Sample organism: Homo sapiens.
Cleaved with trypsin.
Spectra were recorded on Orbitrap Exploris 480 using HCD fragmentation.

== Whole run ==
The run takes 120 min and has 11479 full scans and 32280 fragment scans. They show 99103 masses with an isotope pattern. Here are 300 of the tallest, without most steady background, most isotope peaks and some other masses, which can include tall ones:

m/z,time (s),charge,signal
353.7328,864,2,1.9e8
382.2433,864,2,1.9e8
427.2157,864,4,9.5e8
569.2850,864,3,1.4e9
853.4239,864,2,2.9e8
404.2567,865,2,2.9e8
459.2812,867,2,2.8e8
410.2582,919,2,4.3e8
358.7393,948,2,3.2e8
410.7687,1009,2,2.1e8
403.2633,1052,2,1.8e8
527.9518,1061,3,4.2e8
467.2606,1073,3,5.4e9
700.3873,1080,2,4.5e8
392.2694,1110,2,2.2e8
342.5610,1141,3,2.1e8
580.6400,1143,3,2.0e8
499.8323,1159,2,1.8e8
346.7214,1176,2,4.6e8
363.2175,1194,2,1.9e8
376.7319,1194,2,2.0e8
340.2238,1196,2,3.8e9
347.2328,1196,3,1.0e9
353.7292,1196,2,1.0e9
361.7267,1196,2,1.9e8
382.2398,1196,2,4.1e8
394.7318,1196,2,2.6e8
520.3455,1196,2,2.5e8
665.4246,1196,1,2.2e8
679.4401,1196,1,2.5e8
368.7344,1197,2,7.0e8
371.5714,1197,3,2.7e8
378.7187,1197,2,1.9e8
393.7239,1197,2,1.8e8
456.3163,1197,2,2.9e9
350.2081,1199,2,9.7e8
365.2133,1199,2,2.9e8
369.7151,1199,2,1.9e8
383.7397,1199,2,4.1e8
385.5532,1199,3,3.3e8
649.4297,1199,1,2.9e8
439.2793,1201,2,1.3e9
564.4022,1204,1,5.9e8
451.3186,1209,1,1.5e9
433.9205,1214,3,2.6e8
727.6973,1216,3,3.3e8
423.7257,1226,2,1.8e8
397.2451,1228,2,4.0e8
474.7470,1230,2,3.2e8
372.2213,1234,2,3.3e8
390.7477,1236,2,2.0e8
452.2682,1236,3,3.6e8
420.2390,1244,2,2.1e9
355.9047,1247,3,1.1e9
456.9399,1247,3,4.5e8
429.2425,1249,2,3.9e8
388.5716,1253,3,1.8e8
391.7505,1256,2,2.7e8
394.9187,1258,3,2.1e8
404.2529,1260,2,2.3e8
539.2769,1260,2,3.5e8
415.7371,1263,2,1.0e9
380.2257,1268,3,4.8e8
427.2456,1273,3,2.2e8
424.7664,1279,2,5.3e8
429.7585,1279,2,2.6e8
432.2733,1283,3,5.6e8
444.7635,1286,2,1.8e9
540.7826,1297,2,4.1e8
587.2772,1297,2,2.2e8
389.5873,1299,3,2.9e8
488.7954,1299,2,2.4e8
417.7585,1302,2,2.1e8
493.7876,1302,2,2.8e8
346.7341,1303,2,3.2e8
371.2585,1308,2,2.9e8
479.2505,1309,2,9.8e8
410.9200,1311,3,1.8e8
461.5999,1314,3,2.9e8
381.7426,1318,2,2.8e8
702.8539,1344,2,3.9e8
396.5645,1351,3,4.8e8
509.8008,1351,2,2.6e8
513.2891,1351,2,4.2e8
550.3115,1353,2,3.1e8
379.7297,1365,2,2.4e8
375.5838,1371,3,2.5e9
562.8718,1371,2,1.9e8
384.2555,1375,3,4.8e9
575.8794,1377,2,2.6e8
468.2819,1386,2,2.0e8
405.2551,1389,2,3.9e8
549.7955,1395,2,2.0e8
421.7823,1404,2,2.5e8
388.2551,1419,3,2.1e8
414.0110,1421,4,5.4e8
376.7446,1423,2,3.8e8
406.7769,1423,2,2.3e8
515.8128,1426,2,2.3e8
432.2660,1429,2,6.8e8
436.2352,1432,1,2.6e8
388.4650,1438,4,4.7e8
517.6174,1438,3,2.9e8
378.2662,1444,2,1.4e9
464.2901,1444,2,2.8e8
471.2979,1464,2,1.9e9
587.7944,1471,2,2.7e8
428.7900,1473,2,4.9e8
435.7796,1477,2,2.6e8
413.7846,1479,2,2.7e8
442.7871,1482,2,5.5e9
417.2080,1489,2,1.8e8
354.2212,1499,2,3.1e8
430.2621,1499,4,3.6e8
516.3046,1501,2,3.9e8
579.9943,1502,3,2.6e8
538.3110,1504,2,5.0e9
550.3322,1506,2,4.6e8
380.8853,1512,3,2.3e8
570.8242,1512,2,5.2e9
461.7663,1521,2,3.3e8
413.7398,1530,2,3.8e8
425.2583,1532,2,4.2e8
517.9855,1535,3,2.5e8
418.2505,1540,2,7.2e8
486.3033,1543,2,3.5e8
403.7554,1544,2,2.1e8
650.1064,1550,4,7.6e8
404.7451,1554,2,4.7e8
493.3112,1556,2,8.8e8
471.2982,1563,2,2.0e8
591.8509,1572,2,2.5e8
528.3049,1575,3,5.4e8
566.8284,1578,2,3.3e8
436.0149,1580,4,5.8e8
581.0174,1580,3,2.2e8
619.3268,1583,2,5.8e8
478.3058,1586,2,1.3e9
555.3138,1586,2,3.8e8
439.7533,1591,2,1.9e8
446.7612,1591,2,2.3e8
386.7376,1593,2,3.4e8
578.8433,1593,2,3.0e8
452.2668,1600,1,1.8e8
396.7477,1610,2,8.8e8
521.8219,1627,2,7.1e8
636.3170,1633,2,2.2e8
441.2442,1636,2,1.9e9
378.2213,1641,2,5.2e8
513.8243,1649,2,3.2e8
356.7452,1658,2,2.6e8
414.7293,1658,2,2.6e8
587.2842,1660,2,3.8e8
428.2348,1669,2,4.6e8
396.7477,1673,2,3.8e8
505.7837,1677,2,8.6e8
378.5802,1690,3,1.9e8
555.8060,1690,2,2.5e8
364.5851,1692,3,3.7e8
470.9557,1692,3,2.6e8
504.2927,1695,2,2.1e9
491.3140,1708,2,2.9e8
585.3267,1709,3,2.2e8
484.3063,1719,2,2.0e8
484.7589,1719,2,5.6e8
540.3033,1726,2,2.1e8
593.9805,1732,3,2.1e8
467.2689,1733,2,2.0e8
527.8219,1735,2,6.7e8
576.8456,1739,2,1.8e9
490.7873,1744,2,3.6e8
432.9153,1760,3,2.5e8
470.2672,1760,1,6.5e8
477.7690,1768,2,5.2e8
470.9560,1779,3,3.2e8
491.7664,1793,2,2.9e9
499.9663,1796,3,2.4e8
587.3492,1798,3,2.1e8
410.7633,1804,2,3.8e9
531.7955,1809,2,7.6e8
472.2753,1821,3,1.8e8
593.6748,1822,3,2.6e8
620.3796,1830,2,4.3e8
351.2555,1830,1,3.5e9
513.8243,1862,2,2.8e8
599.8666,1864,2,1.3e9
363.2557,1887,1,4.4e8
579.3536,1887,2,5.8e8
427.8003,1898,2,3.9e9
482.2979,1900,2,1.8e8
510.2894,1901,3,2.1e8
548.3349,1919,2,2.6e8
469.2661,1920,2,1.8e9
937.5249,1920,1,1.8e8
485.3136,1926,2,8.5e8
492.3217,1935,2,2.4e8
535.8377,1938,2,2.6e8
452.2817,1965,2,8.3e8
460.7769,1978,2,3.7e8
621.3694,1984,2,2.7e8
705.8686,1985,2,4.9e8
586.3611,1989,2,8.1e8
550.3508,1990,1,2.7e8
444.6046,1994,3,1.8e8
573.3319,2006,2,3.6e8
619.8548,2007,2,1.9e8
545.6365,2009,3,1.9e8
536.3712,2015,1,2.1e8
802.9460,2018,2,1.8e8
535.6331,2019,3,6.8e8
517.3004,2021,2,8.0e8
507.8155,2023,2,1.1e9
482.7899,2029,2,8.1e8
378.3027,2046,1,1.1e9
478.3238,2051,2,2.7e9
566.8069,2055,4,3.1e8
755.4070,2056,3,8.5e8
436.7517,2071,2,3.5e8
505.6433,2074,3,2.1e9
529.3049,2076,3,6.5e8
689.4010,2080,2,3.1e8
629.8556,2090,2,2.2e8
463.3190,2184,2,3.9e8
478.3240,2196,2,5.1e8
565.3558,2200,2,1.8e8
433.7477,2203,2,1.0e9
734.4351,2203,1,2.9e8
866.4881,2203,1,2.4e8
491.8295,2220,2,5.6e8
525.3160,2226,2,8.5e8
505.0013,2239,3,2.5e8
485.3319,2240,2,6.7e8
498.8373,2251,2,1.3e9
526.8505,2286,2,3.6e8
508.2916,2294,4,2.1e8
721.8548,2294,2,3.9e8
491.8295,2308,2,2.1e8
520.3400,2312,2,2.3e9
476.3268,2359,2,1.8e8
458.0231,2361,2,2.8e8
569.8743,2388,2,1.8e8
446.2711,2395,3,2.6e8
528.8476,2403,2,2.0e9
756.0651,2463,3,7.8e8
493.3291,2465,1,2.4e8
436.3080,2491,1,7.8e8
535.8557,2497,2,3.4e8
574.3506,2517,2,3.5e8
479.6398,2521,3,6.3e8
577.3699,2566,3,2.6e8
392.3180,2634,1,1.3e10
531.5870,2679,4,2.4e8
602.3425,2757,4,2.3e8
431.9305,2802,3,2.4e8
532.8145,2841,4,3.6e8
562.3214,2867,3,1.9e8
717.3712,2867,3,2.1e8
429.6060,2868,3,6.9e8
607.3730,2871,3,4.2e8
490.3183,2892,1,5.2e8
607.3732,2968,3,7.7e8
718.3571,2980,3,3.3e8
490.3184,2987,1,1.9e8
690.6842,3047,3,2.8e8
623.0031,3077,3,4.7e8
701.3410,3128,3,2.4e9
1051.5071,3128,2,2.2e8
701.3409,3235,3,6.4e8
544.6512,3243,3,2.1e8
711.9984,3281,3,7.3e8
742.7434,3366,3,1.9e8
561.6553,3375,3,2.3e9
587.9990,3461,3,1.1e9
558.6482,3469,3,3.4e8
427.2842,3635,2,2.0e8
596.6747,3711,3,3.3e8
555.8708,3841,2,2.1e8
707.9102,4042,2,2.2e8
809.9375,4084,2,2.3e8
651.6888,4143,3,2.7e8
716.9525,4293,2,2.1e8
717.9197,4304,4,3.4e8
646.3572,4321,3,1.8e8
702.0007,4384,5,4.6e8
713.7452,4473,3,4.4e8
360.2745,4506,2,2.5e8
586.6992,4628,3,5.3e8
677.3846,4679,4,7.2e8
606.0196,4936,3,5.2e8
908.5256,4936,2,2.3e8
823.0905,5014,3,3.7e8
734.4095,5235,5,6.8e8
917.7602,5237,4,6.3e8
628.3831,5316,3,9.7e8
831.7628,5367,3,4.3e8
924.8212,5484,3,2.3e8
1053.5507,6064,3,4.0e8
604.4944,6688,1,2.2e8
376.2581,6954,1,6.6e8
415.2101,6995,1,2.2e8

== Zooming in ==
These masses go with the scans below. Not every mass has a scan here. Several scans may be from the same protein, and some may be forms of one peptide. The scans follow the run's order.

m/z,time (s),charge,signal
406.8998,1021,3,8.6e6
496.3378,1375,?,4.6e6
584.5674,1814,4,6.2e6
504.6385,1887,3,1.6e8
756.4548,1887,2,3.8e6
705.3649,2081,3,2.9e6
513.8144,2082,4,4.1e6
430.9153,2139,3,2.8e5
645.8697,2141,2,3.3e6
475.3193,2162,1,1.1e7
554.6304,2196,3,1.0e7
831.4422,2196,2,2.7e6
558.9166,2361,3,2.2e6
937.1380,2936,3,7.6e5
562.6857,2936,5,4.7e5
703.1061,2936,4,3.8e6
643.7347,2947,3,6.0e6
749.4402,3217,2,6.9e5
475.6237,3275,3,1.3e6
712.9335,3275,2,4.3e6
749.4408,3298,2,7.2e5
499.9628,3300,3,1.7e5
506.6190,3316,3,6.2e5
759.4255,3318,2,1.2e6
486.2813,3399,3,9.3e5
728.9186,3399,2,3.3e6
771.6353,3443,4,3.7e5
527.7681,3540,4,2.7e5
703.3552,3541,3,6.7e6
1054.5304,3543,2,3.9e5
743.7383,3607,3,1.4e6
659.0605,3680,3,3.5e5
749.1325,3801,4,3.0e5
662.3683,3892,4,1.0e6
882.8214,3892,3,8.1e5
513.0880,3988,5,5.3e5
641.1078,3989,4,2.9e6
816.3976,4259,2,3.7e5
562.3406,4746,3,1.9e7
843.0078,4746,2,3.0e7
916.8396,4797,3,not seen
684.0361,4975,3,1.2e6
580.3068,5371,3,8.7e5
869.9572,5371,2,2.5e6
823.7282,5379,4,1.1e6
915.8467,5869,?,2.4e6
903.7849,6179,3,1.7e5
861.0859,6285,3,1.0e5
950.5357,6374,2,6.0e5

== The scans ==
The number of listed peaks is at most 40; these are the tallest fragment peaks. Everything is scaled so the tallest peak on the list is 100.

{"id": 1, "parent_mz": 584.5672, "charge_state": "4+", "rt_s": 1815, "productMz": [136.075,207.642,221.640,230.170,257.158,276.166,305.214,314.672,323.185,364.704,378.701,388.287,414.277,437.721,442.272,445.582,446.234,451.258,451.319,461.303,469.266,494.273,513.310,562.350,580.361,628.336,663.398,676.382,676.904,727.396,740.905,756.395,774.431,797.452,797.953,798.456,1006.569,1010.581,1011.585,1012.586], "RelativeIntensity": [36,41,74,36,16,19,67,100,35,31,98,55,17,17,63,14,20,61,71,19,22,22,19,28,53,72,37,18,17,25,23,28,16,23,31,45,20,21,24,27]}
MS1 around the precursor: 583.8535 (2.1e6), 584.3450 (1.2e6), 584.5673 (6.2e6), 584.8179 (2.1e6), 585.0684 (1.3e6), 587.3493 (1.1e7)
Ranked matches:
1) (+304.21)-HADQYK(+304.21)EQM(+15.99)EK(+304.21) | 99%
Source protein: Myosin-10 (MYH10, P35580)
Marked peaks: 136.075 = immonium Y, 221.640 = b1 2+, 257.158 = b2 2+, 305.214 = cleaved tag, 314.672 = b3 2+, 378.701 = b4 2+, 414.277 = a1, 442.272 = b1, 451.258 = b6 3+, 451.319 = y1, 494.273 = b7 3+, 513.310 = b2, 562.350 = y2-H2O, 580.361 = y2, 628.336 = b3, 663.398 = y3-CH4SO, 676.382 = b6 2+, 727.396 = y3, 740.905 = b7 2+, 756.395 = b4

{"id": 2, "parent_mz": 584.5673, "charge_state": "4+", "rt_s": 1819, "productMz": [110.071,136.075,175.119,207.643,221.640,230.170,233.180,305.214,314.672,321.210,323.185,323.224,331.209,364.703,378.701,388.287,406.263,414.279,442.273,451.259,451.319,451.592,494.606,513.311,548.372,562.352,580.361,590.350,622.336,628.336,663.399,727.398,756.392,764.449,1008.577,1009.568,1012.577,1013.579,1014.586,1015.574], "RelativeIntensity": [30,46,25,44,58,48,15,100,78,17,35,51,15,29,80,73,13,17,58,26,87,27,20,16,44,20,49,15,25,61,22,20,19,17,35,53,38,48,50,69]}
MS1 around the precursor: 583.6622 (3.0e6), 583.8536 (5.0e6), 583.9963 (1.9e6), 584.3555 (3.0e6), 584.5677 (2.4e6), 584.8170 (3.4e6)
The same precursor as scan 1 and at about the same time. Recurring here: scan 1's b3, b3 2+, b4, b4 2+, b6 3+, y1, y2 and y3.
Ranked matches:
1) (+304.21)-HADQYK(+304.21)EQM(+15.99)EK(+304.21) | 99%
Source protein: Myosin-10 (MYH10, P35580)
Marked peaks: 110.071 = immonium H, 136.075 = immonium Y, 221.640 = b1 2+, 305.214 = cleaved tag, 314.672 = b3 2+, 378.701 = b4 2+, 414.279 = a1, 442.273 = b1, 451.259 = b6 3+, 451.319 = y1, 451.592 = b6 3+ M+1, 513.311 = b2, 562.352 = y2-H2O, 580.361 = y2, 628.336 = b3, 663.399 = y3-CH4SO, 727.398 = y3, 756.392 = b4

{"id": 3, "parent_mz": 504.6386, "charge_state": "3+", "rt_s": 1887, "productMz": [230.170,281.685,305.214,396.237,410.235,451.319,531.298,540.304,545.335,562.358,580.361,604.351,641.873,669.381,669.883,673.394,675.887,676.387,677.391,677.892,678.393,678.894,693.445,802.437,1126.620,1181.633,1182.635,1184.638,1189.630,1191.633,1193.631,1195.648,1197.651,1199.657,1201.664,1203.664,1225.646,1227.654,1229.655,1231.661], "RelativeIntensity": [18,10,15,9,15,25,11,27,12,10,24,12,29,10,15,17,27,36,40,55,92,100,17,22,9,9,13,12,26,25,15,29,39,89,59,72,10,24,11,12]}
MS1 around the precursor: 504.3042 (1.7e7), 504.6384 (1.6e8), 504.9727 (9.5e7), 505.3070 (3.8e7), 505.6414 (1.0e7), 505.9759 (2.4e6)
Ranked matches:
1) (+304.21)-TRQELEK(+304.21) | 90%
Source protein: Myosin-10 (MYH10, P35580)
Marked peaks: 281.685 = b2 2+, 305.214 = cleaved tag, 410.235 = b4 2+, 451.319 = y1, 531.298 = b6 2+, 545.335 = b2-NH3, 562.358 = b2, 580.361 = y2, 673.394 = b3-NH3, 693.445 = y3, 802.437 = b4-NH3

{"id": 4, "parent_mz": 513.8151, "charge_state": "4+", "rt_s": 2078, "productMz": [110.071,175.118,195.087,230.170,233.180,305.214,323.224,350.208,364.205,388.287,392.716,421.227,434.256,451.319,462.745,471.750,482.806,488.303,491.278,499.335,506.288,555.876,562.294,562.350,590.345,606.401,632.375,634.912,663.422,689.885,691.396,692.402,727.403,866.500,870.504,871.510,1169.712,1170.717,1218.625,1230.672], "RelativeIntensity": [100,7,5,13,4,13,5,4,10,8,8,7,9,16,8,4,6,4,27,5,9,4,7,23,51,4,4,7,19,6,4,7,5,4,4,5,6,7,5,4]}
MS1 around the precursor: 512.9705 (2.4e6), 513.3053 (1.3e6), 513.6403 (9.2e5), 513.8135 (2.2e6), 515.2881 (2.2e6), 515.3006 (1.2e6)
Ranked matches:
1) (+304.21)-EGVHGGTLNK(+304.21)K(+304.21) | 99%
Source protein: a variant or close relative of Profilin-2 (PFN2, P35080)
Marked peaks: 110.071 = immonium H, 195.087 = internal-HG, 305.214 = cleaved tag, 364.205 = b4 2+, 392.716 = b5 2+, 421.227 = b6 2+, 434.256 = b1, 451.319 = y1, 462.745 = b7-H2O 2+, 471.750 = b7 2+, 488.303 = y8 3+, 491.278 = b2, 499.335 = y3 2+, 555.876 = y4 2+, 562.350 = a3, 590.345 = b3, 606.401 = y5 2+, 634.912 = y6 2+, 663.422 = y7 2+, 727.403 = b4

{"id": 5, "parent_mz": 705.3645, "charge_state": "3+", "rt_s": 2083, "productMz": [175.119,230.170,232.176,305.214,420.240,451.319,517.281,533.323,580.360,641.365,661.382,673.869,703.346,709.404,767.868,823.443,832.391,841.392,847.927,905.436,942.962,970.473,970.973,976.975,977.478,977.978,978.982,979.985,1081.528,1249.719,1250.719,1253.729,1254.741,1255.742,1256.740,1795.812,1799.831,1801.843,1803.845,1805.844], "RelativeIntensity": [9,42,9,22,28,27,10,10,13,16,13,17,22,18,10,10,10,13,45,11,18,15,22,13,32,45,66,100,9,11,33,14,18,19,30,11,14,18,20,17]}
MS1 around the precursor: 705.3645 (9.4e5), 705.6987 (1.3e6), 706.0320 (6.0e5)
Ranked matches:
1) (+304.21)-DLQTRDEQ(+0.98)NEEK(+304.21) | 85%
2) (+304.21)-DLQTRDEQN(+0.98)EEK(+304.21) | 10%
Source protein: Myosin-10 (MYH10, P35580)
Marked peaks, assuming the first: 305.214 = cleaved tag, 420.240 = b1, 451.319 = y1, 517.281 = b6 2+, 533.323 = b2, 580.360 = y2, 661.382 = b3, 703.346 = b9 2+, 709.404 = y3, 767.868 = b10 2+, 823.443 = y4, 832.391 = b11 2+, 847.927 = y11 2+, 1081.528 = y6

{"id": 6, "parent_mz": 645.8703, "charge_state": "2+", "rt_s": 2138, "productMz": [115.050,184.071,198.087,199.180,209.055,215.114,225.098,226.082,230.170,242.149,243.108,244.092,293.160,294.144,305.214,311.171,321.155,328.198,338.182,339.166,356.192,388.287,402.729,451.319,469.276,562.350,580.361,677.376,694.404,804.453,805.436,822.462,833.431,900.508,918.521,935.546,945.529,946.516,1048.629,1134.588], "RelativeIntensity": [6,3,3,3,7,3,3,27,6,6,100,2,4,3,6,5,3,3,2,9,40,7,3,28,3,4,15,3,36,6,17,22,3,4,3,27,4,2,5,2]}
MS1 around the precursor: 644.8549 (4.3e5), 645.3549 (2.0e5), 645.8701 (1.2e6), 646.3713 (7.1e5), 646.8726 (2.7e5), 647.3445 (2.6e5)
Ranked matches:
1) NQILQNEK(+304.21) | 99%
Source protein: Myosin-10 (MYH10, P35580)
Marked peaks: 215.114 = a2, 225.098 = b2-H2O, 226.082 = b2-NH3, 242.149 = internal-QI, 243.108 = b2, 244.092 = internal-NE, 305.214 = cleaved tag, 328.198 = a3, 338.182 = b3-H2O, 339.166 = b3-NH3, 356.192 = b3, 402.729 = y4-H2O 2+, 451.319 = y1, 469.276 = b4, 562.350 = y2-H2O, 580.361 = y2, 677.376 = y3-NH3, 694.404 = y3, 804.453 = y4-H2O, 805.436 = y4-NH3, 822.462 = y4, 918.521 = y5-NH3, 935.546 = y5, 1048.629 = y6

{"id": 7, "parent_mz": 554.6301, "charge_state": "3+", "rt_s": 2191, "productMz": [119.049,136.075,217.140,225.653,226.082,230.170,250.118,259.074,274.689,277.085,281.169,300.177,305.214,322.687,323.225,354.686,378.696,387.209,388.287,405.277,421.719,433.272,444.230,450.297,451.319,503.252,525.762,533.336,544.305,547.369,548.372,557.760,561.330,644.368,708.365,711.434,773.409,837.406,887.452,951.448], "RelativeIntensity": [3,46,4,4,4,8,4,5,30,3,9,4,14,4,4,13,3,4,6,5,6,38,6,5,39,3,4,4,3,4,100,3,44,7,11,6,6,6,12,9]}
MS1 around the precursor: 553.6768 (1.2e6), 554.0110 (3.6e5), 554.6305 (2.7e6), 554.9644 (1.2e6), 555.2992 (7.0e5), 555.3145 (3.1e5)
Ranked matches:
1) (+304.21)-QQM(+15.99)ENYPK(+304.21) | 99%
Source protein: CD63 antigen (CD63, P08962)
Marked peaks: 136.075 = immonium Y, 259.074 = internal-M(+15.99)E-H2O, 274.689 = y2 2+, 277.085 = internal-M(+15.99)E, 305.214 = cleaved tag, 405.277 = a1, 433.272 = b1, 451.319 = y1, 533.336 = a2, 544.305 = b2-NH3, 548.372 = y2, 561.330 = b2, 644.368 = b3-CH4SO, 708.365 = b3, 711.434 = y3, 773.409 = b4-CH4SO, 837.406 = b4, 887.452 = b5-CH4SO, 951.448 = b5

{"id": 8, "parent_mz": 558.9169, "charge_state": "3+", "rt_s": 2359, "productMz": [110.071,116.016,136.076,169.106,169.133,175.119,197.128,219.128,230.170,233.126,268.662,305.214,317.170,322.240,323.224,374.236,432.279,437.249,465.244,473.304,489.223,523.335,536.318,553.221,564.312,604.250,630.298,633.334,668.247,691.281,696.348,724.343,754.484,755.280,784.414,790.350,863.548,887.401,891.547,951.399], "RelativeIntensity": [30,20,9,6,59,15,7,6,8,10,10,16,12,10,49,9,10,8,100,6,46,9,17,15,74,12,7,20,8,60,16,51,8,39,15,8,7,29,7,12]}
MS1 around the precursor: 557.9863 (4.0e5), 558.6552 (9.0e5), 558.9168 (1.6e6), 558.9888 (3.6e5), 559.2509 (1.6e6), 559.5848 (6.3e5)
Ranked matches:
1) (+304.21)-C(+57.02)VC(+57.02)PVSN(+0.98)AM(+15.99)C(+57.02)R | 99%
Source protein: EGF-containing fibulin-like extracellular matrix protein 1 (EFEMP1, Q12805)
Marked peaks: 169.133 = internal-PV-CO, 175.119 = y1, 197.128 = internal-PV, 305.214 = cleaved tag, 437.249 = a1, 465.244 = b1, 489.223 = y4-CH4SO, 536.318 = a2, 553.221 = y4, 564.312 = b2, 604.250 = y5-CH4SO, 668.247 = y5, 691.281 = y6-CH4SO, 696.348 = a3, 724.343 = b3, 755.280 = y6, 790.350 = y7-CH4SO, 887.401 = y8-CH4SO, 951.399 = y8

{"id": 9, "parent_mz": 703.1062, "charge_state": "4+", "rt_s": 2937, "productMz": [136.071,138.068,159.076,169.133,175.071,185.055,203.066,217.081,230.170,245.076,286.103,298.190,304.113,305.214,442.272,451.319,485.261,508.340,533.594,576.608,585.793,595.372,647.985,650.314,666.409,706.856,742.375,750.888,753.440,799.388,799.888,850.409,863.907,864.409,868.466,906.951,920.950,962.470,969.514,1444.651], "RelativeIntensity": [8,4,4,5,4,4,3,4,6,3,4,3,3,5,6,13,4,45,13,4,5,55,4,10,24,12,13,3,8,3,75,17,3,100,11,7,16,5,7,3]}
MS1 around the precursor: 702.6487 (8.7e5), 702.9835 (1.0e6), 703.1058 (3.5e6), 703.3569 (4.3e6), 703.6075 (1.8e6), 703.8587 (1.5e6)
Ranked matches:
1) (+304.21)-HAEQERDELADEITN(+0.98)SASGK(+304.21) | 99%
Source protein: Myosin-10 (MYH10, P35580)
Marked peaks: 159.076 = internal-SA, 175.071 = internal-N(+0.98)S-CO, 185.055 = internal-N(+0.98)S-H2O, 203.066 = internal-N(+0.98)S, 217.081 = internal-TN(+0.98), 245.076 = internal-DE, 286.103 = internal-TN(+0.98)S-H2O, 298.190 = y3 2+, 304.113 = internal-TN(+0.98)S, 305.214 = cleaved tag, 442.272 = b1, 451.319 = y1, 485.261 = y7 2+, 508.340 = y2, 533.594 = b11 3+, 576.608 = b12 3+, 585.793 = b7 2+, 595.372 = y3, 647.985 = b14 3+, 650.314 = b8 2+, 666.409 = y4, 706.856 = b9 2+, 742.375 = b10 2+, 753.440 = y5, 799.888 = b11 2+, 864.409 = b12 2+, 868.466 = y6, 920.950 = b13 2+, 962.470 = b14-H2O 2+, 969.514 = y7

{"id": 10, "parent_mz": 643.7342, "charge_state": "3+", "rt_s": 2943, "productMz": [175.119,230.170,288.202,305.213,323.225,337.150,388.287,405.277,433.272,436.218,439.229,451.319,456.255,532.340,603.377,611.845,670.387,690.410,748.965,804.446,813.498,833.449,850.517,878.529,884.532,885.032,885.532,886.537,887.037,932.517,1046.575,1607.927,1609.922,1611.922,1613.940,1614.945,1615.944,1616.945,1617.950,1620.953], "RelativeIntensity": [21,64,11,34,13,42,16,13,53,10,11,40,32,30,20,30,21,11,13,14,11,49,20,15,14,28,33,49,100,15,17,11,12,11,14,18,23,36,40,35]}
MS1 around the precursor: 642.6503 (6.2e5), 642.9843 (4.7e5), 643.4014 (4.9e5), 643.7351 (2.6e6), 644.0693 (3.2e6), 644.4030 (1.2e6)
Ranked matches:
1) (+304.21)-QVASNLEK(+304.21)K(+304.21) | 99%
Source protein: Myosin-10 (MYH10, P35580)
Marked peaks: 305.213 = cleaved tag, 405.277 = a1, 433.272 = b1, 451.319 = y1, 532.340 = b2, 603.377 = b3, 690.410 = b4, 748.965 = y8 2+, 804.446 = b5, 1046.575 = b7

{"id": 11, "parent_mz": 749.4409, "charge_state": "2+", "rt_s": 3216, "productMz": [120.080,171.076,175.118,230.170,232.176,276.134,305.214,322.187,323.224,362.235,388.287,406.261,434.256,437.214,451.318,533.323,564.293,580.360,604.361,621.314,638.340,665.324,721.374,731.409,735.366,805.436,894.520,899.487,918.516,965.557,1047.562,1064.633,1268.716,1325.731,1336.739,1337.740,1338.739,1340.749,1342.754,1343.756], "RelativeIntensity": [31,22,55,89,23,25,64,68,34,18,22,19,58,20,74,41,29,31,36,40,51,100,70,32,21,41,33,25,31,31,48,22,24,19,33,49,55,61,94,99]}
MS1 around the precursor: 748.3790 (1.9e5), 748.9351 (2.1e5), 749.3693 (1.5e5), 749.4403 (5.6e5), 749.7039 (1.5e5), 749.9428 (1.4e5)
Ranked matches:
1) (+304.21)-Q(+0.98)VASNLEK(+304.21) | 99%
Source protein: Myosin-10 (MYH10, P35580)
Marked peaks: 305.214 = cleaved tag, 406.261 = a1, 434.256 = b1, 451.318 = y1, 533.323 = b2, 580.360 = y2, 604.361 = b3, 805.436 = b5, 894.520 = y5, 918.516 = b6, 965.557 = y6, 1047.562 = b7, 1064.633 = y7

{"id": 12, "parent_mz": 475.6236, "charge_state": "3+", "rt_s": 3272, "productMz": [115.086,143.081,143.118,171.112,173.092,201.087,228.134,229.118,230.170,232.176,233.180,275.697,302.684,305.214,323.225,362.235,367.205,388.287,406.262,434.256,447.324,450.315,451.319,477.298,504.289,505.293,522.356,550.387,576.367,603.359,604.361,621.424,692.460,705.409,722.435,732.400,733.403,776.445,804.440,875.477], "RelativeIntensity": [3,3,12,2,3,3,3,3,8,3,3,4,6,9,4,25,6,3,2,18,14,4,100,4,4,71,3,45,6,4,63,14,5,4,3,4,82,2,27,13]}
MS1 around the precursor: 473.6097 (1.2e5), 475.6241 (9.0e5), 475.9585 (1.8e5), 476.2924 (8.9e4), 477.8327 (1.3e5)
Ranked matches:
1) (+304.21)-EAVEAAVK(+304.21) | 99%
Source protein: Nicotinamide N-methyltransferase (NNMT, P40261)
Marked peaks: 115.086 = internal-AA-CO, 143.081 = internal-AA, 143.118 = internal-AV-CO, 171.112 = internal-AV, 173.092 = internal-EA-CO, 201.087 = internal-EA, 229.118 = internal-VE, 275.697 = y2 2+, 305.214 = cleaved tag, 406.262 = a1, 434.256 = b1, 451.319 = y1, 477.298 = a2, 505.293 = b2, 550.387 = y2, 576.367 = a3, 604.361 = b3, 621.424 = y3, 692.460 = y4, 705.409 = a4, 733.403 = b4, 776.445 = a5, 804.440 = b5, 875.477 = b6

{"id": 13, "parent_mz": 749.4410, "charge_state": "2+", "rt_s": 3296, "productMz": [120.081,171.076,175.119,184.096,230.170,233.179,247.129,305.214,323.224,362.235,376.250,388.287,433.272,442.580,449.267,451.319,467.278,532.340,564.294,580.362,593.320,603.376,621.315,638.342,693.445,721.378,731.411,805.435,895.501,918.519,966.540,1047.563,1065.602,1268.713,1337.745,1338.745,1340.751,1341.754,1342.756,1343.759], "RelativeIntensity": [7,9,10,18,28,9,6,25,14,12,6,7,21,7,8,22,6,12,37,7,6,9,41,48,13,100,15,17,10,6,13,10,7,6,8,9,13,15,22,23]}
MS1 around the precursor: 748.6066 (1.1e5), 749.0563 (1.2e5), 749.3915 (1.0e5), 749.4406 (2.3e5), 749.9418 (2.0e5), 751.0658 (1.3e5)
The same precursor as scan 11. A modification may sit on another residue here, which would move the fragments between the two sites. Shared peaks include that scan's b5, b6, b7, y1 and y2.
Ranked matches:
1) (+304.21)-QVASN(+0.98)LEK(+304.21) | 98%
Source protein: Myosin-10 (MYH10, P35580)
Marked peaks: 305.214 = cleaved tag, 433.272 = b1, 451.319 = y1, 532.340 = b2, 580.362 = y2, 603.376 = b3, 693.445 = y3, 805.435 = b5, 895.501 = y5, 918.519 = b6, 966.540 = y6, 1047.563 = b7, 1065.602 = y7

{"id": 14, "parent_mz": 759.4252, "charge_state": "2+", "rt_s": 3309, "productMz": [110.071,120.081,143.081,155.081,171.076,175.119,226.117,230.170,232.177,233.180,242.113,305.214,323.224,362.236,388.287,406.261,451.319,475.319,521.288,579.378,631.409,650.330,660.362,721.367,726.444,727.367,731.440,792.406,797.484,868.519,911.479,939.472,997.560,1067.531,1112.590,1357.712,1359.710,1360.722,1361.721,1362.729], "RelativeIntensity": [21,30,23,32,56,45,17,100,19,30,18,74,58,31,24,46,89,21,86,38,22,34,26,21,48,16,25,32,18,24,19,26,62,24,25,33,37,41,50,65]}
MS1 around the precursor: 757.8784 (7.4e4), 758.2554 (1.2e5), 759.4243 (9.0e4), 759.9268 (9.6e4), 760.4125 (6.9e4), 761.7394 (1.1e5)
Ranked matches:
1) (+304.21)-TDEAAFQK(+304.21) | 99%
Source protein: Protein S100-A4 (S100A4, P26447)
Marked peaks: 120.081 = immonium F, 143.081 = internal-AA, 305.214 = cleaved tag, 406.261 = b1, 451.319 = y1, 521.288 = b2, 579.378 = y2, 650.330 = b3, 721.367 = b4, 726.444 = y3, 792.406 = b5, 797.484 = y4, 868.519 = y5, 911.479 = a6, 939.472 = b6, 997.560 = y6, 1067.531 = b7, 1112.590 = y7

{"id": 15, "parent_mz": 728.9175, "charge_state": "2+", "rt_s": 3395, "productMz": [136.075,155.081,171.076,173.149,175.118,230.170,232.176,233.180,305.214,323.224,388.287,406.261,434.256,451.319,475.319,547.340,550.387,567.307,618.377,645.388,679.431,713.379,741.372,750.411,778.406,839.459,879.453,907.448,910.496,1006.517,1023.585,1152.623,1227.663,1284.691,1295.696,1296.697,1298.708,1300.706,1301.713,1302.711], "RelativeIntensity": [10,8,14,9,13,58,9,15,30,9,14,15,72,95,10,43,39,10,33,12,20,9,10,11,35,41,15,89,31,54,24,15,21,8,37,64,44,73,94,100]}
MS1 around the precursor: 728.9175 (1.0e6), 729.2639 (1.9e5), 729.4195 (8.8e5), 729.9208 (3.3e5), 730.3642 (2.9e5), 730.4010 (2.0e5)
Ranked matches:
1) (+304.21)-ELAC(+57.02)EVK(+304.21) | 99%
Source protein: Myosin-10 (MYH10, P35580)
Marked peaks: 305.214 = cleaved tag, 406.261 = a1, 434.256 = b1, 451.319 = y1, 547.340 = b2, 550.387 = y2, 618.377 = b3, 679.431 = y3, 750.411 = a4, 778.406 = b4, 839.459 = y4, 879.453 = a5, 907.448 = b5, 910.496 = y5, 1006.517 = b6, 1023.585 = y6

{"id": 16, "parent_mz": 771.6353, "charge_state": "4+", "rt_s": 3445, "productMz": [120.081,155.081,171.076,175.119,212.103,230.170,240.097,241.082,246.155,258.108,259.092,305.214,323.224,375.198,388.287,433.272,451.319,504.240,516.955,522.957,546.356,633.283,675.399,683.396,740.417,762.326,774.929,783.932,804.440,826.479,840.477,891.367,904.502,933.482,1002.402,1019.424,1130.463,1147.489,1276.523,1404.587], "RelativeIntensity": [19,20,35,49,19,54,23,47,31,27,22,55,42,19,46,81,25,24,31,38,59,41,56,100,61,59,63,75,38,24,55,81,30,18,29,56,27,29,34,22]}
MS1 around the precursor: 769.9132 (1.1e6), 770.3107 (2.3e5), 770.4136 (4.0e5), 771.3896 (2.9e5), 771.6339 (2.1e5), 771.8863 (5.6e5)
Ranked matches:
1) (+304.21)-QLEEEK(+304.21)NSLQEQQEEEEEAR | 99%
Source protein: Myosin-10 (MYH10, P35580)
Marked peaks: 175.119 = y1, 240.097 = internal-QE-H2O, 241.082 = internal-EE-H2O, 246.155 = y2, 258.108 = internal-QE, 259.092 = internal-EE, 305.214 = cleaved tag, 375.198 = y3, 433.272 = b1, 504.240 = y4, 546.356 = b2, 633.283 = y5, 675.399 = b3, 683.396 = b6 2+, 740.417 = b7 2+, 762.326 = y6, 774.929 = b8-H2O 2+, 783.932 = b8 2+, 804.440 = b4, 840.477 = b9 2+, 891.367 = y7, 904.502 = b10 2+, 933.482 = b5, 1002.402 = y8-NH3, 1019.424 = y8, 1130.463 = y9-NH3, 1147.489 = y9, 1276.523 = y10, 1404.587 = y11

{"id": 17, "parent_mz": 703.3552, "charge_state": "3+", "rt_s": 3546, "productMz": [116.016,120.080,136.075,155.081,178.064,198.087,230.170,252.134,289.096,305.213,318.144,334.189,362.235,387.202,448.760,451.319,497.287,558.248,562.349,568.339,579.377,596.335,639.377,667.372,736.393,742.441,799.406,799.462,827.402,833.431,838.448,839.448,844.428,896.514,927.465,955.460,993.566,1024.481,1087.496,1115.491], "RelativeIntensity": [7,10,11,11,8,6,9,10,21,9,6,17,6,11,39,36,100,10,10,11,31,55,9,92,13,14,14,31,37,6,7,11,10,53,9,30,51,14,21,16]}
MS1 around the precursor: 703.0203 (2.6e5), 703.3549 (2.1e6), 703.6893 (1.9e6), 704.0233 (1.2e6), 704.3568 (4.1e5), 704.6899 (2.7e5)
Ranked matches:
1) (+304.21)-GSFAC(+57.02)QC(+57.02)PPGYQK(+304.21) | 99%
Source protein: EGF-containing fibulin-like extracellular matrix protein 1 (EFEMP1, Q12805)
Marked peaks: 120.080 = immonium F, 136.075 = immonium Y, 155.081 = internal-PG, 252.134 = internal-PPG, 289.096 = internal-C(+57.02)Q, 305.213 = cleaved tag, 318.144 = internal-PGY, 362.235 = b1, 448.760 = y5 2+, 451.319 = y1, 497.287 = y6 2+, 562.349 = y2-NH3, 568.339 = a3, 579.377 = y2, 596.335 = b3, 639.377 = a4, 667.372 = b4, 742.441 = y3, 799.406 = a5, 799.462 = y4, 827.402 = b5, 896.514 = y5, 927.465 = a6, 955.460 = b6, 993.566 = y6, 1087.496 = a7, 1115.491 = b7

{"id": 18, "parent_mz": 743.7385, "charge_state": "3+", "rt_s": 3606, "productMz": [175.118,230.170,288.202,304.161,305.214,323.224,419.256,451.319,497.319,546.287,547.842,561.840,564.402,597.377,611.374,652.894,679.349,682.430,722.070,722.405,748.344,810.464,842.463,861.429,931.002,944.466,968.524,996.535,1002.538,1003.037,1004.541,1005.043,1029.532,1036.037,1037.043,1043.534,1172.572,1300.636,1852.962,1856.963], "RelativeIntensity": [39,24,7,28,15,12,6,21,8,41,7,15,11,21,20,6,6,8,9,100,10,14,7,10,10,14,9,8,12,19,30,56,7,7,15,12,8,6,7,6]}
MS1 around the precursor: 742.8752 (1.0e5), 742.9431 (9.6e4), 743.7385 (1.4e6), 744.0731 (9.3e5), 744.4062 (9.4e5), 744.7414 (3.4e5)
Ranked matches:
1) (+304.21)-NK(+304.21)QE(+14.02)VM(+15.99)ISDLEER | 65%
Source protein: Myosin-10 (MYH10, P35580), if the peptide is right
Marked peaks: 175.118 = y1, 304.161 = y2, 305.214 = cleaved tag, 419.256 = b1, 546.287 = y4, 561.840 = b4 2+, 611.374 = b5 2+, 722.405 = prec-CH4SO 3+, 748.344 = y6, 842.463 = b9 2+, 861.429 = y7, 944.466 = y8-CH4SO, 1043.534 = y9-CH4SO

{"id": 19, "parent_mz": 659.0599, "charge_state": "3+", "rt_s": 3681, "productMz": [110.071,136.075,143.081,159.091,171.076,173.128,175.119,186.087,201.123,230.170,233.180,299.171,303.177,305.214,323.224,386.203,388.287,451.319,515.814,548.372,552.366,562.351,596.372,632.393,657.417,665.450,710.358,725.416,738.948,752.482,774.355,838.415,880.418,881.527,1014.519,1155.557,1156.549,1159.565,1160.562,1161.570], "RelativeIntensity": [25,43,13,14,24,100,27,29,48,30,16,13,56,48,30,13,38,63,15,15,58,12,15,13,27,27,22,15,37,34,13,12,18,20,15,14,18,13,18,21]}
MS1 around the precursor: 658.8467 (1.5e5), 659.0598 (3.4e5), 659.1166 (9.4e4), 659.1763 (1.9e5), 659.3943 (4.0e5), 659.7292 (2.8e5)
Ranked matches:
1) TVGQLYK(+304.21)ESLTK(+304.21) | 99%
Source protein: Myosin-10 (MYH10, P35580)
Marked peaks: 136.075 = immonium Y, 173.128 = a2, 186.087 = internal-GQ, 201.123 = b2, 299.171 = internal-GQL, 305.214 = cleaved tag, 386.203 = b4, 451.319 = y1, 552.366 = y2, 562.351 = internal-K(+304.21)E, 596.372 = internal-YK(+304.21), 657.417 = y6 2+, 665.450 = y3, 725.416 = internal-YK(+304.21)E, 738.948 = y7 2+, 752.482 = y4, 881.527 = y5

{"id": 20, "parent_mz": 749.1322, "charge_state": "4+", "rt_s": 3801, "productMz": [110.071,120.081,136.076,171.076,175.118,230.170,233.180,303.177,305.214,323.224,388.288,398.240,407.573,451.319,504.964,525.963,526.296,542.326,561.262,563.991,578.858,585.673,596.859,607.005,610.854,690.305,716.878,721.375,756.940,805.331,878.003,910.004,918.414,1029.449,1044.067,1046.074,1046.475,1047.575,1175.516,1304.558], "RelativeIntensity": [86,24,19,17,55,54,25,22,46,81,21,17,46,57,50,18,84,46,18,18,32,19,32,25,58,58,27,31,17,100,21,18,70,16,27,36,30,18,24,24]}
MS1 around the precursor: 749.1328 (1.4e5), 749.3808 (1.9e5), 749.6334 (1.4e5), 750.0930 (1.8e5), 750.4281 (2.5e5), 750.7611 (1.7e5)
Ranked matches:
1) (+304.21)-K(+304.21)M(+15.99)QAHIQDLEEQLDEEEGAR | 99%
Source protein: Myosin-10 (MYH10, P35580)
Marked peaks: 110.071 = immonium H, 175.118 = y1, 303.177 = y3, 305.214 = cleaved tag, 407.573 = b5 3+, 526.296 = b8 3+, 542.326 = b4 2+, 561.262 = y5, 563.991 = b9 3+, 607.005 = b10 3+, 610.854 = b5 2+, 690.305 = y6, 805.331 = y7, 910.004 = b10 2+, 918.414 = y8, 1029.449 = y9-NH3, 1046.475 = y9, 1175.516 = y10, 1304.558 = y11

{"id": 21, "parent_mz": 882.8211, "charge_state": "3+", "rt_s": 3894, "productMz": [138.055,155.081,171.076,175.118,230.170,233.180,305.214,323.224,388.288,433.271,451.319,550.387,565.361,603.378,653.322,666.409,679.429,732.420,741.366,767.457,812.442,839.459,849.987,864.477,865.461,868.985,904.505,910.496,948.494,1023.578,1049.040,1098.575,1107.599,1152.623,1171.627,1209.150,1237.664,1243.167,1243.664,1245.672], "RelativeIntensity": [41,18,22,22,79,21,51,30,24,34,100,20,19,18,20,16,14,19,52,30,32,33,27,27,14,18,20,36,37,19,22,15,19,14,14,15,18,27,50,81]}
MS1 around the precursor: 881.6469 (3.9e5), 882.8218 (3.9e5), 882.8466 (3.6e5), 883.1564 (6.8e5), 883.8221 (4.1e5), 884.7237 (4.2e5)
Against scan 15, the neutral mass is about 1189.62 Da heavier. The peaks in common include that scan's y1, y2, y3, y4, y5 and y6.
Ranked matches:
1) (+304.21)-QGLETDNK(+304.21)ELAC(+57.02)EVK(+304.21) | 99%
Source protein: Myosin-10 (MYH10, P35580)
Marked peaks: 305.214 = cleaved tag, 433.271 = b1, 451.319 = y1, 550.387 = y2, 603.378 = b3, 679.429 = y3, 732.420 = b4, 812.442 = b9 2+, 839.459 = y4, 849.987 = y9 2+, 868.985 = b10 2+, 904.505 = b11 2+, 910.496 = y5, 948.494 = b6, 1023.578 = y6, 1049.040 = b13 2+, 1098.575 = b14 2+, 1107.599 = y14 2+, 1152.623 = y7

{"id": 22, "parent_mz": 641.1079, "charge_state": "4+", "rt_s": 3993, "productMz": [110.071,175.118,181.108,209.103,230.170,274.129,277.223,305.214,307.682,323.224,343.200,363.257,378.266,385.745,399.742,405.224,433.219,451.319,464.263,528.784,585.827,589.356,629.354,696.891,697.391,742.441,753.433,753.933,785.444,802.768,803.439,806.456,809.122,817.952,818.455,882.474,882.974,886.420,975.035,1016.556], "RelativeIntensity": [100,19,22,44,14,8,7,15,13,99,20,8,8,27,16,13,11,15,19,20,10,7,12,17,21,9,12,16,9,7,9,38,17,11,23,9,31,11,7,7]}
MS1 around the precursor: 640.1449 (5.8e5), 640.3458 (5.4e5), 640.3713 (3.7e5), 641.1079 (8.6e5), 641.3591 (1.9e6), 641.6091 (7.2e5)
Ranked matches:
1) (+304.21)-HATALEELSEQLEQAK(+304.21)R | 90%
Source protein: Myosin-10 (MYH10, P35580)
Marked peaks: 110.071 = immonium H, 175.118 = y1, 305.214 = cleaved tag, 307.682 = b3 2+, 343.200 = b4 2+, 399.742 = b5 2+, 464.263 = b6 2+, 528.784 = b7 2+, 696.891 = y9 2+, 697.391 = y9 2+ M+1, 753.433 = y10 2+, 753.933 = y10 2+ M+1, 817.952 = y11 2+, 882.474 = y12 2+

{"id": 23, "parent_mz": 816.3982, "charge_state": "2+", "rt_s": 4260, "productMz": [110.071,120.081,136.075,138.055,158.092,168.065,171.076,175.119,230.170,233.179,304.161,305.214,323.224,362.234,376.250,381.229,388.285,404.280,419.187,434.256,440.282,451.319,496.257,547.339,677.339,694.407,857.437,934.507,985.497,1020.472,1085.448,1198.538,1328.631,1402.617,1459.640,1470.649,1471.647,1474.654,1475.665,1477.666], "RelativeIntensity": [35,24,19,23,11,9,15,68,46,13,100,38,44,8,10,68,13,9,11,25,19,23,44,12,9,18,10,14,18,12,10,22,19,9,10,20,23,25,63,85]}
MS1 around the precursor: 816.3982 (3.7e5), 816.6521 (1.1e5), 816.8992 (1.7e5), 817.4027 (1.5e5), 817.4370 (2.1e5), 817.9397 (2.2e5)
Ranked matches:
1) (+304.21)-EIFM(+31.99)QVEDER | 90%
Source protein: Myosin-10 (MYH10, P35580)
Marked peaks: 120.081 = immonium F, 158.092 = y1-NH3, 175.119 = y1, 304.161 = y2, 305.214 = cleaved tag, 419.187 = y3, 434.256 = b1, 547.339 = b2, 694.407 = b3, 857.437 = b4, 985.497 = b5, 1085.448 = y8, 1198.538 = y9, 1328.631 = b8

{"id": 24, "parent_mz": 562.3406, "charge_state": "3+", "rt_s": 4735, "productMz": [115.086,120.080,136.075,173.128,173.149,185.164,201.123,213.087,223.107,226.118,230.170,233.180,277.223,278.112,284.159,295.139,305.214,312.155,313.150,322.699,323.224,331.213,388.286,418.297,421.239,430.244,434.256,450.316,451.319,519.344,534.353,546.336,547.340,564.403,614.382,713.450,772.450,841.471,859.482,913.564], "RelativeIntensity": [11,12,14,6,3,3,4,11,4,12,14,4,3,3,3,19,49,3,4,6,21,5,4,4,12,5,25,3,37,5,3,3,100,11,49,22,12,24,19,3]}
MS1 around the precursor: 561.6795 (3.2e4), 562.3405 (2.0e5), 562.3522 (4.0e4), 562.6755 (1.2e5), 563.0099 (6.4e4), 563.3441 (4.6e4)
Ranked matches:
1) (+304.21)-ELPQSIVYK(+304.21) | 99%
Source protein: EGF-containing fibulin-like extracellular matrix protein 1 (EFEMP1, Q12805)
Marked peaks: 136.075 = immonium Y, 173.128 = internal-SI-CO, 201.123 = internal-SI, 226.118 = internal-PQ, 295.139 = internal-PQS-H2O, 305.214 = cleaved tag, 313.150 = internal-PQS, 434.256 = b1, 451.319 = y1, 519.344 = a2, 547.340 = b2, 614.382 = y2, 713.450 = y3, 772.450 = b4, 841.471 = b5-H2O, 859.482 = b5, 913.564 = y5

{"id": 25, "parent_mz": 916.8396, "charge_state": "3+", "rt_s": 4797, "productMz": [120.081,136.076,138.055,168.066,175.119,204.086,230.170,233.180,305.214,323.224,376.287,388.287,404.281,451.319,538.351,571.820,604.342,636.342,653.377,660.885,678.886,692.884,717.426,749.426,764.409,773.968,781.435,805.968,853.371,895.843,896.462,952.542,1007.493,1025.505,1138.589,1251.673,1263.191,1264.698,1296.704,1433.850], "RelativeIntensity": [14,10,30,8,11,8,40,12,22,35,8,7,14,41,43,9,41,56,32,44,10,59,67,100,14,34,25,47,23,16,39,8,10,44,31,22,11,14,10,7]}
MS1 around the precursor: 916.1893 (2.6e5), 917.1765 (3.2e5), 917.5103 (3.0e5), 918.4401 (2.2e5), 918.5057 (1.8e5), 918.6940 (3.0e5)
Ranked matches:
1) (+304.21)-K(+304.21)M(+15.99)EEEILLLEDQN(+0.98)SK(+304.21) | 99%
Source protein: Myosin-10 (MYH10, P35580)
Marked peaks: 305.214 = cleaved tag, 451.319 = y1, 538.351 = y2, 571.820 = b4 2+, 636.342 = b5 2+, 653.377 = y3, 692.884 = b6 2+, 749.426 = b7 2+, 764.409 = y4-NH3, 781.435 = y4, 805.968 = b8 2+, 896.462 = y5, 1007.493 = y6-H2O, 1025.505 = y6, 1138.589 = y7, 1251.673 = y8, 1433.850 = b7-CH4SO

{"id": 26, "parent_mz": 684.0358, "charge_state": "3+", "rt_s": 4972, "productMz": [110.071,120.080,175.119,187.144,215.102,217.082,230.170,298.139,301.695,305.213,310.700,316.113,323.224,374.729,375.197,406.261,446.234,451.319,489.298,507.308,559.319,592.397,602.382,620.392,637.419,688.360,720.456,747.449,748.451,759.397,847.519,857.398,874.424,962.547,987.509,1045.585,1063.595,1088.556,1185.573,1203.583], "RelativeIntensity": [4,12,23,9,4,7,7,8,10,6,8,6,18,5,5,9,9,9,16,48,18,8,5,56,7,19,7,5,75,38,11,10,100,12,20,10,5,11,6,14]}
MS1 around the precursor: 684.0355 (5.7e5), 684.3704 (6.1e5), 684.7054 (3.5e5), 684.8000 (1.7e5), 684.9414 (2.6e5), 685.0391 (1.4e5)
Ranked matches:
1) (+304.21)-TTLQVDTLN(+0.98)AELAAER | 99%
Source protein: Myosin-10 (MYH10, P35580)
Marked peaks: 175.119 = y1, 215.102 = internal-VD, 217.082 = internal-DT, 305.213 = cleaved tag, 316.113 = internal-N(+0.98)AE, 375.197 = y3, 406.261 = b1, 446.234 = y4, 489.298 = b2-H2O, 507.308 = b2, 559.319 = y5, 592.397 = a3, 602.382 = b3-H2O, 620.392 = b3, 688.360 = y6, 720.456 = a4, 748.451 = b4, 759.397 = y7, 847.519 = b5, 857.398 = y8-NH3, 874.424 = y8, 962.547 = b6, 987.509 = y9, 1045.585 = b7-H2O, 1063.595 = b7, 1088.556 = y10, 1185.573 = y11-H2O, 1203.583 = y11

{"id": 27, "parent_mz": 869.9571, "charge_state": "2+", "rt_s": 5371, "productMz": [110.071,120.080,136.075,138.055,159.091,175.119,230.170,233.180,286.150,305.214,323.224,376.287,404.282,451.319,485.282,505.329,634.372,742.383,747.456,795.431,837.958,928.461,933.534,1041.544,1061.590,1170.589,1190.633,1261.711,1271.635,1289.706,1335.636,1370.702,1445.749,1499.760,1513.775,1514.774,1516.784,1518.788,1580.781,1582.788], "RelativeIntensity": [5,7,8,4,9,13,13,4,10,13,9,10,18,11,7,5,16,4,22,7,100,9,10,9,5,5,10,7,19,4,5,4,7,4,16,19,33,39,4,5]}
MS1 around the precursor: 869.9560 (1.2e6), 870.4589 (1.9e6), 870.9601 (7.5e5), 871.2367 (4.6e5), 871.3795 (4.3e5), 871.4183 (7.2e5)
Ranked matches:
1) (+304.21)-VTEIWQEVM(+15.99)QR | 99%
Source protein: Extracellular superoxide dismutase [Cu-Zn] (SOD3, P08294)
Marked peaks: 159.091 = immonium W, 175.119 = y1, 286.150 = y2-NH3, 305.214 = cleaved tag, 376.287 = a1, 404.282 = b1, 485.282 = y4-CH4SO, 505.329 = b2, 634.372 = b3, 742.383 = y6-CH4SO, 747.456 = b4, 837.958 = prec-CH4SO 2+, 928.461 = y7-CH4SO, 933.534 = b5, 1041.544 = y8-CH4SO, 1061.590 = b6, 1170.589 = y9-CH4SO, 1190.633 = b7, 1261.711 = a8, 1271.635 = y10-CH4SO, 1289.706 = b8, 1335.636 = y10

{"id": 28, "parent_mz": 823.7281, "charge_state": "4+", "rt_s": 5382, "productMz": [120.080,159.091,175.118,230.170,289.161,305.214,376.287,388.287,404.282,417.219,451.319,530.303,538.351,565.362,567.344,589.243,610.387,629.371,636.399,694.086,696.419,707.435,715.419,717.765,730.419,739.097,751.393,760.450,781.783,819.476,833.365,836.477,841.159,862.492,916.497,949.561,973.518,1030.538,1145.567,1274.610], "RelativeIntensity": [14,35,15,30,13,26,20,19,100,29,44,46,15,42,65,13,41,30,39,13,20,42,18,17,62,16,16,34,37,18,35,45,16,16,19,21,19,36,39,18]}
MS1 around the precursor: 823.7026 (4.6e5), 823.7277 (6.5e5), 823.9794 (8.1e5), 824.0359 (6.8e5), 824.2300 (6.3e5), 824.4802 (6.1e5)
Ranked matches:
1) (+304.21)-K(+304.21)M(+15.99)EIDLK(+304.21)DLEAQIEAANK(+304.21) | 99%
Source protein: Myosin-10 (MYH10, P35580)
Marked peaks: 305.214 = cleaved tag, 451.319 = y1, 530.303 = y7-H2O 2+, 565.362 = y2, 636.399 = y3, 707.435 = y4, 715.419 = b10 3+, 739.097 = b11 3+, 781.783 = b12 3+, 819.476 = b13 3+, 836.477 = y5, 862.492 = b14 3+, 949.561 = y6

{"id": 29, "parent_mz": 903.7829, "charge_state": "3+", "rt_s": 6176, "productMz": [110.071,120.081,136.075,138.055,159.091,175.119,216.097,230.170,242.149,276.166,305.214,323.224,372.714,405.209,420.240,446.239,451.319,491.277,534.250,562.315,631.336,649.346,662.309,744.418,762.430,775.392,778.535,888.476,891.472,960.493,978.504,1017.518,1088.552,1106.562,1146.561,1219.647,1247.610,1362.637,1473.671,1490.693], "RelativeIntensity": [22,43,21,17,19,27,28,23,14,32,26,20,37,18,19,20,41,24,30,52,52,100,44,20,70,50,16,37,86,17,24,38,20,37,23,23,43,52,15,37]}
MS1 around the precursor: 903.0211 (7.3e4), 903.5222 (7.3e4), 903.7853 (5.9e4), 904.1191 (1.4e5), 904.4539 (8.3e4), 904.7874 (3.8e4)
Ranked matches:
1) (+304.21)-DAASLESQLQDTQ(+0.98)ELLQEETR | 99%
Source protein: Myosin-10 (MYH10, P35580)
Marked peaks: 175.119 = y1, 216.097 = internal-SQ, 242.149 = internal-QL, 276.166 = y2, 305.214 = cleaved tag, 405.209 = y3, 420.240 = b1, 491.277 = b2, 534.250 = y4, 562.315 = b3, 631.336 = b4-H2O, 649.346 = b4, 662.309 = y5, 744.418 = b5-H2O, 762.430 = b5, 775.392 = y6, 888.476 = y7, 891.472 = b6, 960.493 = b7-H2O, 978.504 = b7, 1017.518 = y8, 1088.552 = b8-H2O, 1106.562 = b8, 1146.561 = y9, 1219.647 = b9, 1247.610 = y10, 1362.637 = y11, 1473.671 = y12-NH3, 1490.693 = y12

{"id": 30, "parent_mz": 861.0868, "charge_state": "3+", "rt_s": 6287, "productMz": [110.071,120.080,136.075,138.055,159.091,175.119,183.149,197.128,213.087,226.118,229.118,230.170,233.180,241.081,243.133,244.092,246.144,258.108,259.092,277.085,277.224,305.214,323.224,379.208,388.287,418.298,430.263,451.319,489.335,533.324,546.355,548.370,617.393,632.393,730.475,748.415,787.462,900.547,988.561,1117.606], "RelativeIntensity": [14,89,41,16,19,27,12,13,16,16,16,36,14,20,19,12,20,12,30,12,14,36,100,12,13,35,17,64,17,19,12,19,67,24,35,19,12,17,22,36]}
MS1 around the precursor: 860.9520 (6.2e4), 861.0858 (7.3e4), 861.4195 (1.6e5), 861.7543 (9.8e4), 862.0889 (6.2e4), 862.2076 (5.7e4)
Ranked matches:
1) (+304.21)-IAQLEEELEEEQSNM(+15.99)ELLN | 90%
Source protein: Myosin-10 (MYH10, P35580)
Marked peaks: 229.118 = y2-NH3, 246.144 = y2, 305.214 = cleaved tag, 418.298 = b1, 489.335 = b2, 617.393 = b3, 730.475 = b4, 988.561 = b6, 1117.606 = b7

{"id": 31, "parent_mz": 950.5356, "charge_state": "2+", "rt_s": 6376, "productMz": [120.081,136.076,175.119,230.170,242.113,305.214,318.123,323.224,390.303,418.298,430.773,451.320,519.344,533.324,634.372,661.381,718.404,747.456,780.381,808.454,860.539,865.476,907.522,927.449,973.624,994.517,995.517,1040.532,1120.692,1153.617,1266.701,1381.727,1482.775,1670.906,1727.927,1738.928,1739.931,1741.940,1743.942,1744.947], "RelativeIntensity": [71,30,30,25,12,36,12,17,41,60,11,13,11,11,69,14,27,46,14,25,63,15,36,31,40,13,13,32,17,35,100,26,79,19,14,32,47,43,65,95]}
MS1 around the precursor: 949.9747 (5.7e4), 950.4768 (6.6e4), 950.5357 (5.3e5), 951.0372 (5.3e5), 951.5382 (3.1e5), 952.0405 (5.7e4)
Ranked matches:
1) (+304.21)-ITDIIIFFQAVC(+57.02)R | 99%
Source protein: Myosin-10 (MYH10, P35580)
Marked peaks: 120.081 = immonium F, 175.119 = y1, 305.214 = cleaved tag, 318.123 = y2-NH3, 390.303 = a1, 418.298 = b1, 519.344 = b2, 634.372 = b3, 747.456 = b4, 780.381 = y6, 860.539 = b5, 927.449 = y7, 973.624 = b6, 1040.532 = y8, 1120.692 = b7, 1153.617 = y9, 1266.701 = y10, 1381.727 = y11, 1482.775 = y12

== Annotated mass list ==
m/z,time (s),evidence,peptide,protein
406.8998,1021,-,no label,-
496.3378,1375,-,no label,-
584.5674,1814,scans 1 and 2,(+304.21)-HADQYK(+304.21)EQM(+15.99)EK(+304.21),MYH10
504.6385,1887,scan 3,(+304.21)-TRQELEK(+304.21),MYH10
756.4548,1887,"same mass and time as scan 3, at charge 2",(+304.21)-TRQELEK(+304.21),MYH10
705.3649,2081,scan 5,(+304.21)-DLQTRDEQ(+0.98)NEEK(+304.21) (site uncertain),MYH10
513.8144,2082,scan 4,(+304.21)-EGVHGGTLNK(+304.21)K(+304.21),a variant or close relative of PFN2
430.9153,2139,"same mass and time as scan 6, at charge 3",NQILQNEK(+304.21),MYH10
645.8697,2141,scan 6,NQILQNEK(+304.21),MYH10
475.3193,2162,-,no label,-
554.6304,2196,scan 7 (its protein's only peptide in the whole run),(+304.21)-QQM(+15.99)ENYPK(+304.21),CD63 (rests on one peptide)
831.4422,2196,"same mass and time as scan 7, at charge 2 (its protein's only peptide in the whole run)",(+304.21)-QQM(+15.99)ENYPK(+304.21),CD63 (rests on one peptide)
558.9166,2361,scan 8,(+304.21)-C(+57.02)VC(+57.02)PVSN(+0.98)AM(+15.99)C(+57.02)R,EFEMP1
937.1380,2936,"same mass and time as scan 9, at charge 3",(+304.21)-HAEQERDELADEITN(+0.98)SASGK(+304.21),MYH10
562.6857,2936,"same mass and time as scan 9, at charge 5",(+304.21)-HAEQERDELADEITN(+0.98)SASGK(+304.21),MYH10
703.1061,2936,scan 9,(+304.21)-HAEQERDELADEITN(+0.98)SASGK(+304.21),MYH10
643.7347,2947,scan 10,(+304.21)-QVASNLEK(+304.21)K(+304.21),MYH10
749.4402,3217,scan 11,(+304.21)-Q(+0.98)VASNLEK(+304.21),MYH10
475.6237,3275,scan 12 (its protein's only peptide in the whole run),(+304.21)-EAVEAAVK(+304.21),NNMT (rests on one peptide)
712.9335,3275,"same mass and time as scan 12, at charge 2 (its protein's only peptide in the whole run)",(+304.21)-EAVEAAVK(+304.21),NNMT (rests on one peptide)
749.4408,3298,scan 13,(+304.21)-QVASN(+0.98)LEK(+304.21),MYH10
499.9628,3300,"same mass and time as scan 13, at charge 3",(+304.21)-QVASN(+0.98)LEK(+304.21),MYH10
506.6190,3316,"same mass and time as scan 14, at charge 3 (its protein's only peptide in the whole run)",(+304.21)-TDEAAFQK(+304.21),S100A4 (rests on one peptide)
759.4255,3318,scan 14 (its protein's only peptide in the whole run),(+304.21)-TDEAAFQK(+304.21),S100A4 (rests on one peptide)
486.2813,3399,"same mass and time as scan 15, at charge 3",(+304.21)-ELAC(+57.02)EVK(+304.21),MYH10
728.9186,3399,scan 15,(+304.21)-ELAC(+57.02)EVK(+304.21),MYH10
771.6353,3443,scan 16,(+304.21)-QLEEEK(+304.21)NSLQEQQEEEEEAR,MYH10
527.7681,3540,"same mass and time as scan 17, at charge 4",(+304.21)-GSFAC(+57.02)QC(+57.02)PPGYQK(+304.21),EFEMP1
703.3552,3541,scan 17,(+304.21)-GSFAC(+57.02)QC(+57.02)PPGYQK(+304.21),EFEMP1
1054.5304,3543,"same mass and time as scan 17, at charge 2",(+304.21)-GSFAC(+57.02)QC(+57.02)PPGYQK(+304.21),EFEMP1
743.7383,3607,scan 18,(+304.21)-NK(+304.21)QE(+14.02)VM(+15.99)ISDLEER (uncertain),"MYH10, if the peptide is right"
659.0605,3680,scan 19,TVGQLYK(+304.21)ESLTK(+304.21),MYH10
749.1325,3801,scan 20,(+304.21)-K(+304.21)M(+15.99)QAHIQDLEEQLDEEEGAR,MYH10
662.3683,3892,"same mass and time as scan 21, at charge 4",(+304.21)-QGLETDNK(+304.21)ELAC(+57.02)EVK(+304.21),MYH10
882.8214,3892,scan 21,(+304.21)-QGLETDNK(+304.21)ELAC(+57.02)EVK(+304.21),MYH10
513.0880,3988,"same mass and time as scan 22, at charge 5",(+304.21)-HATALEELSEQLEQAK(+304.21)R,MYH10
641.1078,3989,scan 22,(+304.21)-HATALEELSEQLEQAK(+304.21)R,MYH10
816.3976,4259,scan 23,(+304.21)-EIFM(+31.99)QVEDER,MYH10
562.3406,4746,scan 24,(+304.21)-ELPQSIVYK(+304.21),EFEMP1
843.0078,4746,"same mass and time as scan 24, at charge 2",(+304.21)-ELPQSIVYK(+304.21),EFEMP1
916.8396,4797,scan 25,(+304.21)-K(+304.21)M(+15.99)EEEILLLEDQN(+0.98)SK(+304.21),MYH10
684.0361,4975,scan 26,(+304.21)-TTLQVDTLN(+0.98)AELAAER,MYH10
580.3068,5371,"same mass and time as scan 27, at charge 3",(+304.21)-VTEIWQEVM(+15.99)QR,SOD3
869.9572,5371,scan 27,(+304.21)-VTEIWQEVM(+15.99)QR,SOD3
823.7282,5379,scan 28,(+304.21)-K(+304.21)M(+15.99)EIDLK(+304.21)DLEAQIEAANK(+304.21),MYH10
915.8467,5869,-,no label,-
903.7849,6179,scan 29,(+304.21)-DAASLESQLQDTQ(+0.98)ELLQEETR,MYH10
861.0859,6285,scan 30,(+304.21)-IAQLEEELEEEQSNM(+15.99)ELLN,MYH10
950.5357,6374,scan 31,(+304.21)-ITDIIIFFQAVC(+57.02)R,MYH10

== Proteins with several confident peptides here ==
- Scans 1, 2, 3, 5, 6, 9, 10, 11, 13, 15, 16, 19, 20, 21, 22, 23, 25, 26, 28, 29, 30 and 31: 20 peptides of Myosin-10 (MYH10, P35580). These scans cover residues 652-663, 786-798, 938-945, 947-966, 982-996, 1049-1055, 1201-1217, 1227-1241, 1309-1329, 1340-1359, 1441-1449, 1579-1590, 1621-1638, 1705-1724, 1738-1756, 1762-1777, 1853-1862 and 1864-1874 of its 1976 residues. Scan 18 may belong here too.
- Scans 8, 17 and 24: 3 peptides of EGF-containing fibulin-like extracellular matrix protein 1 (EFEMP1, Q12805). These scans cover residues 195-207 and 377-396 of its 493 residues.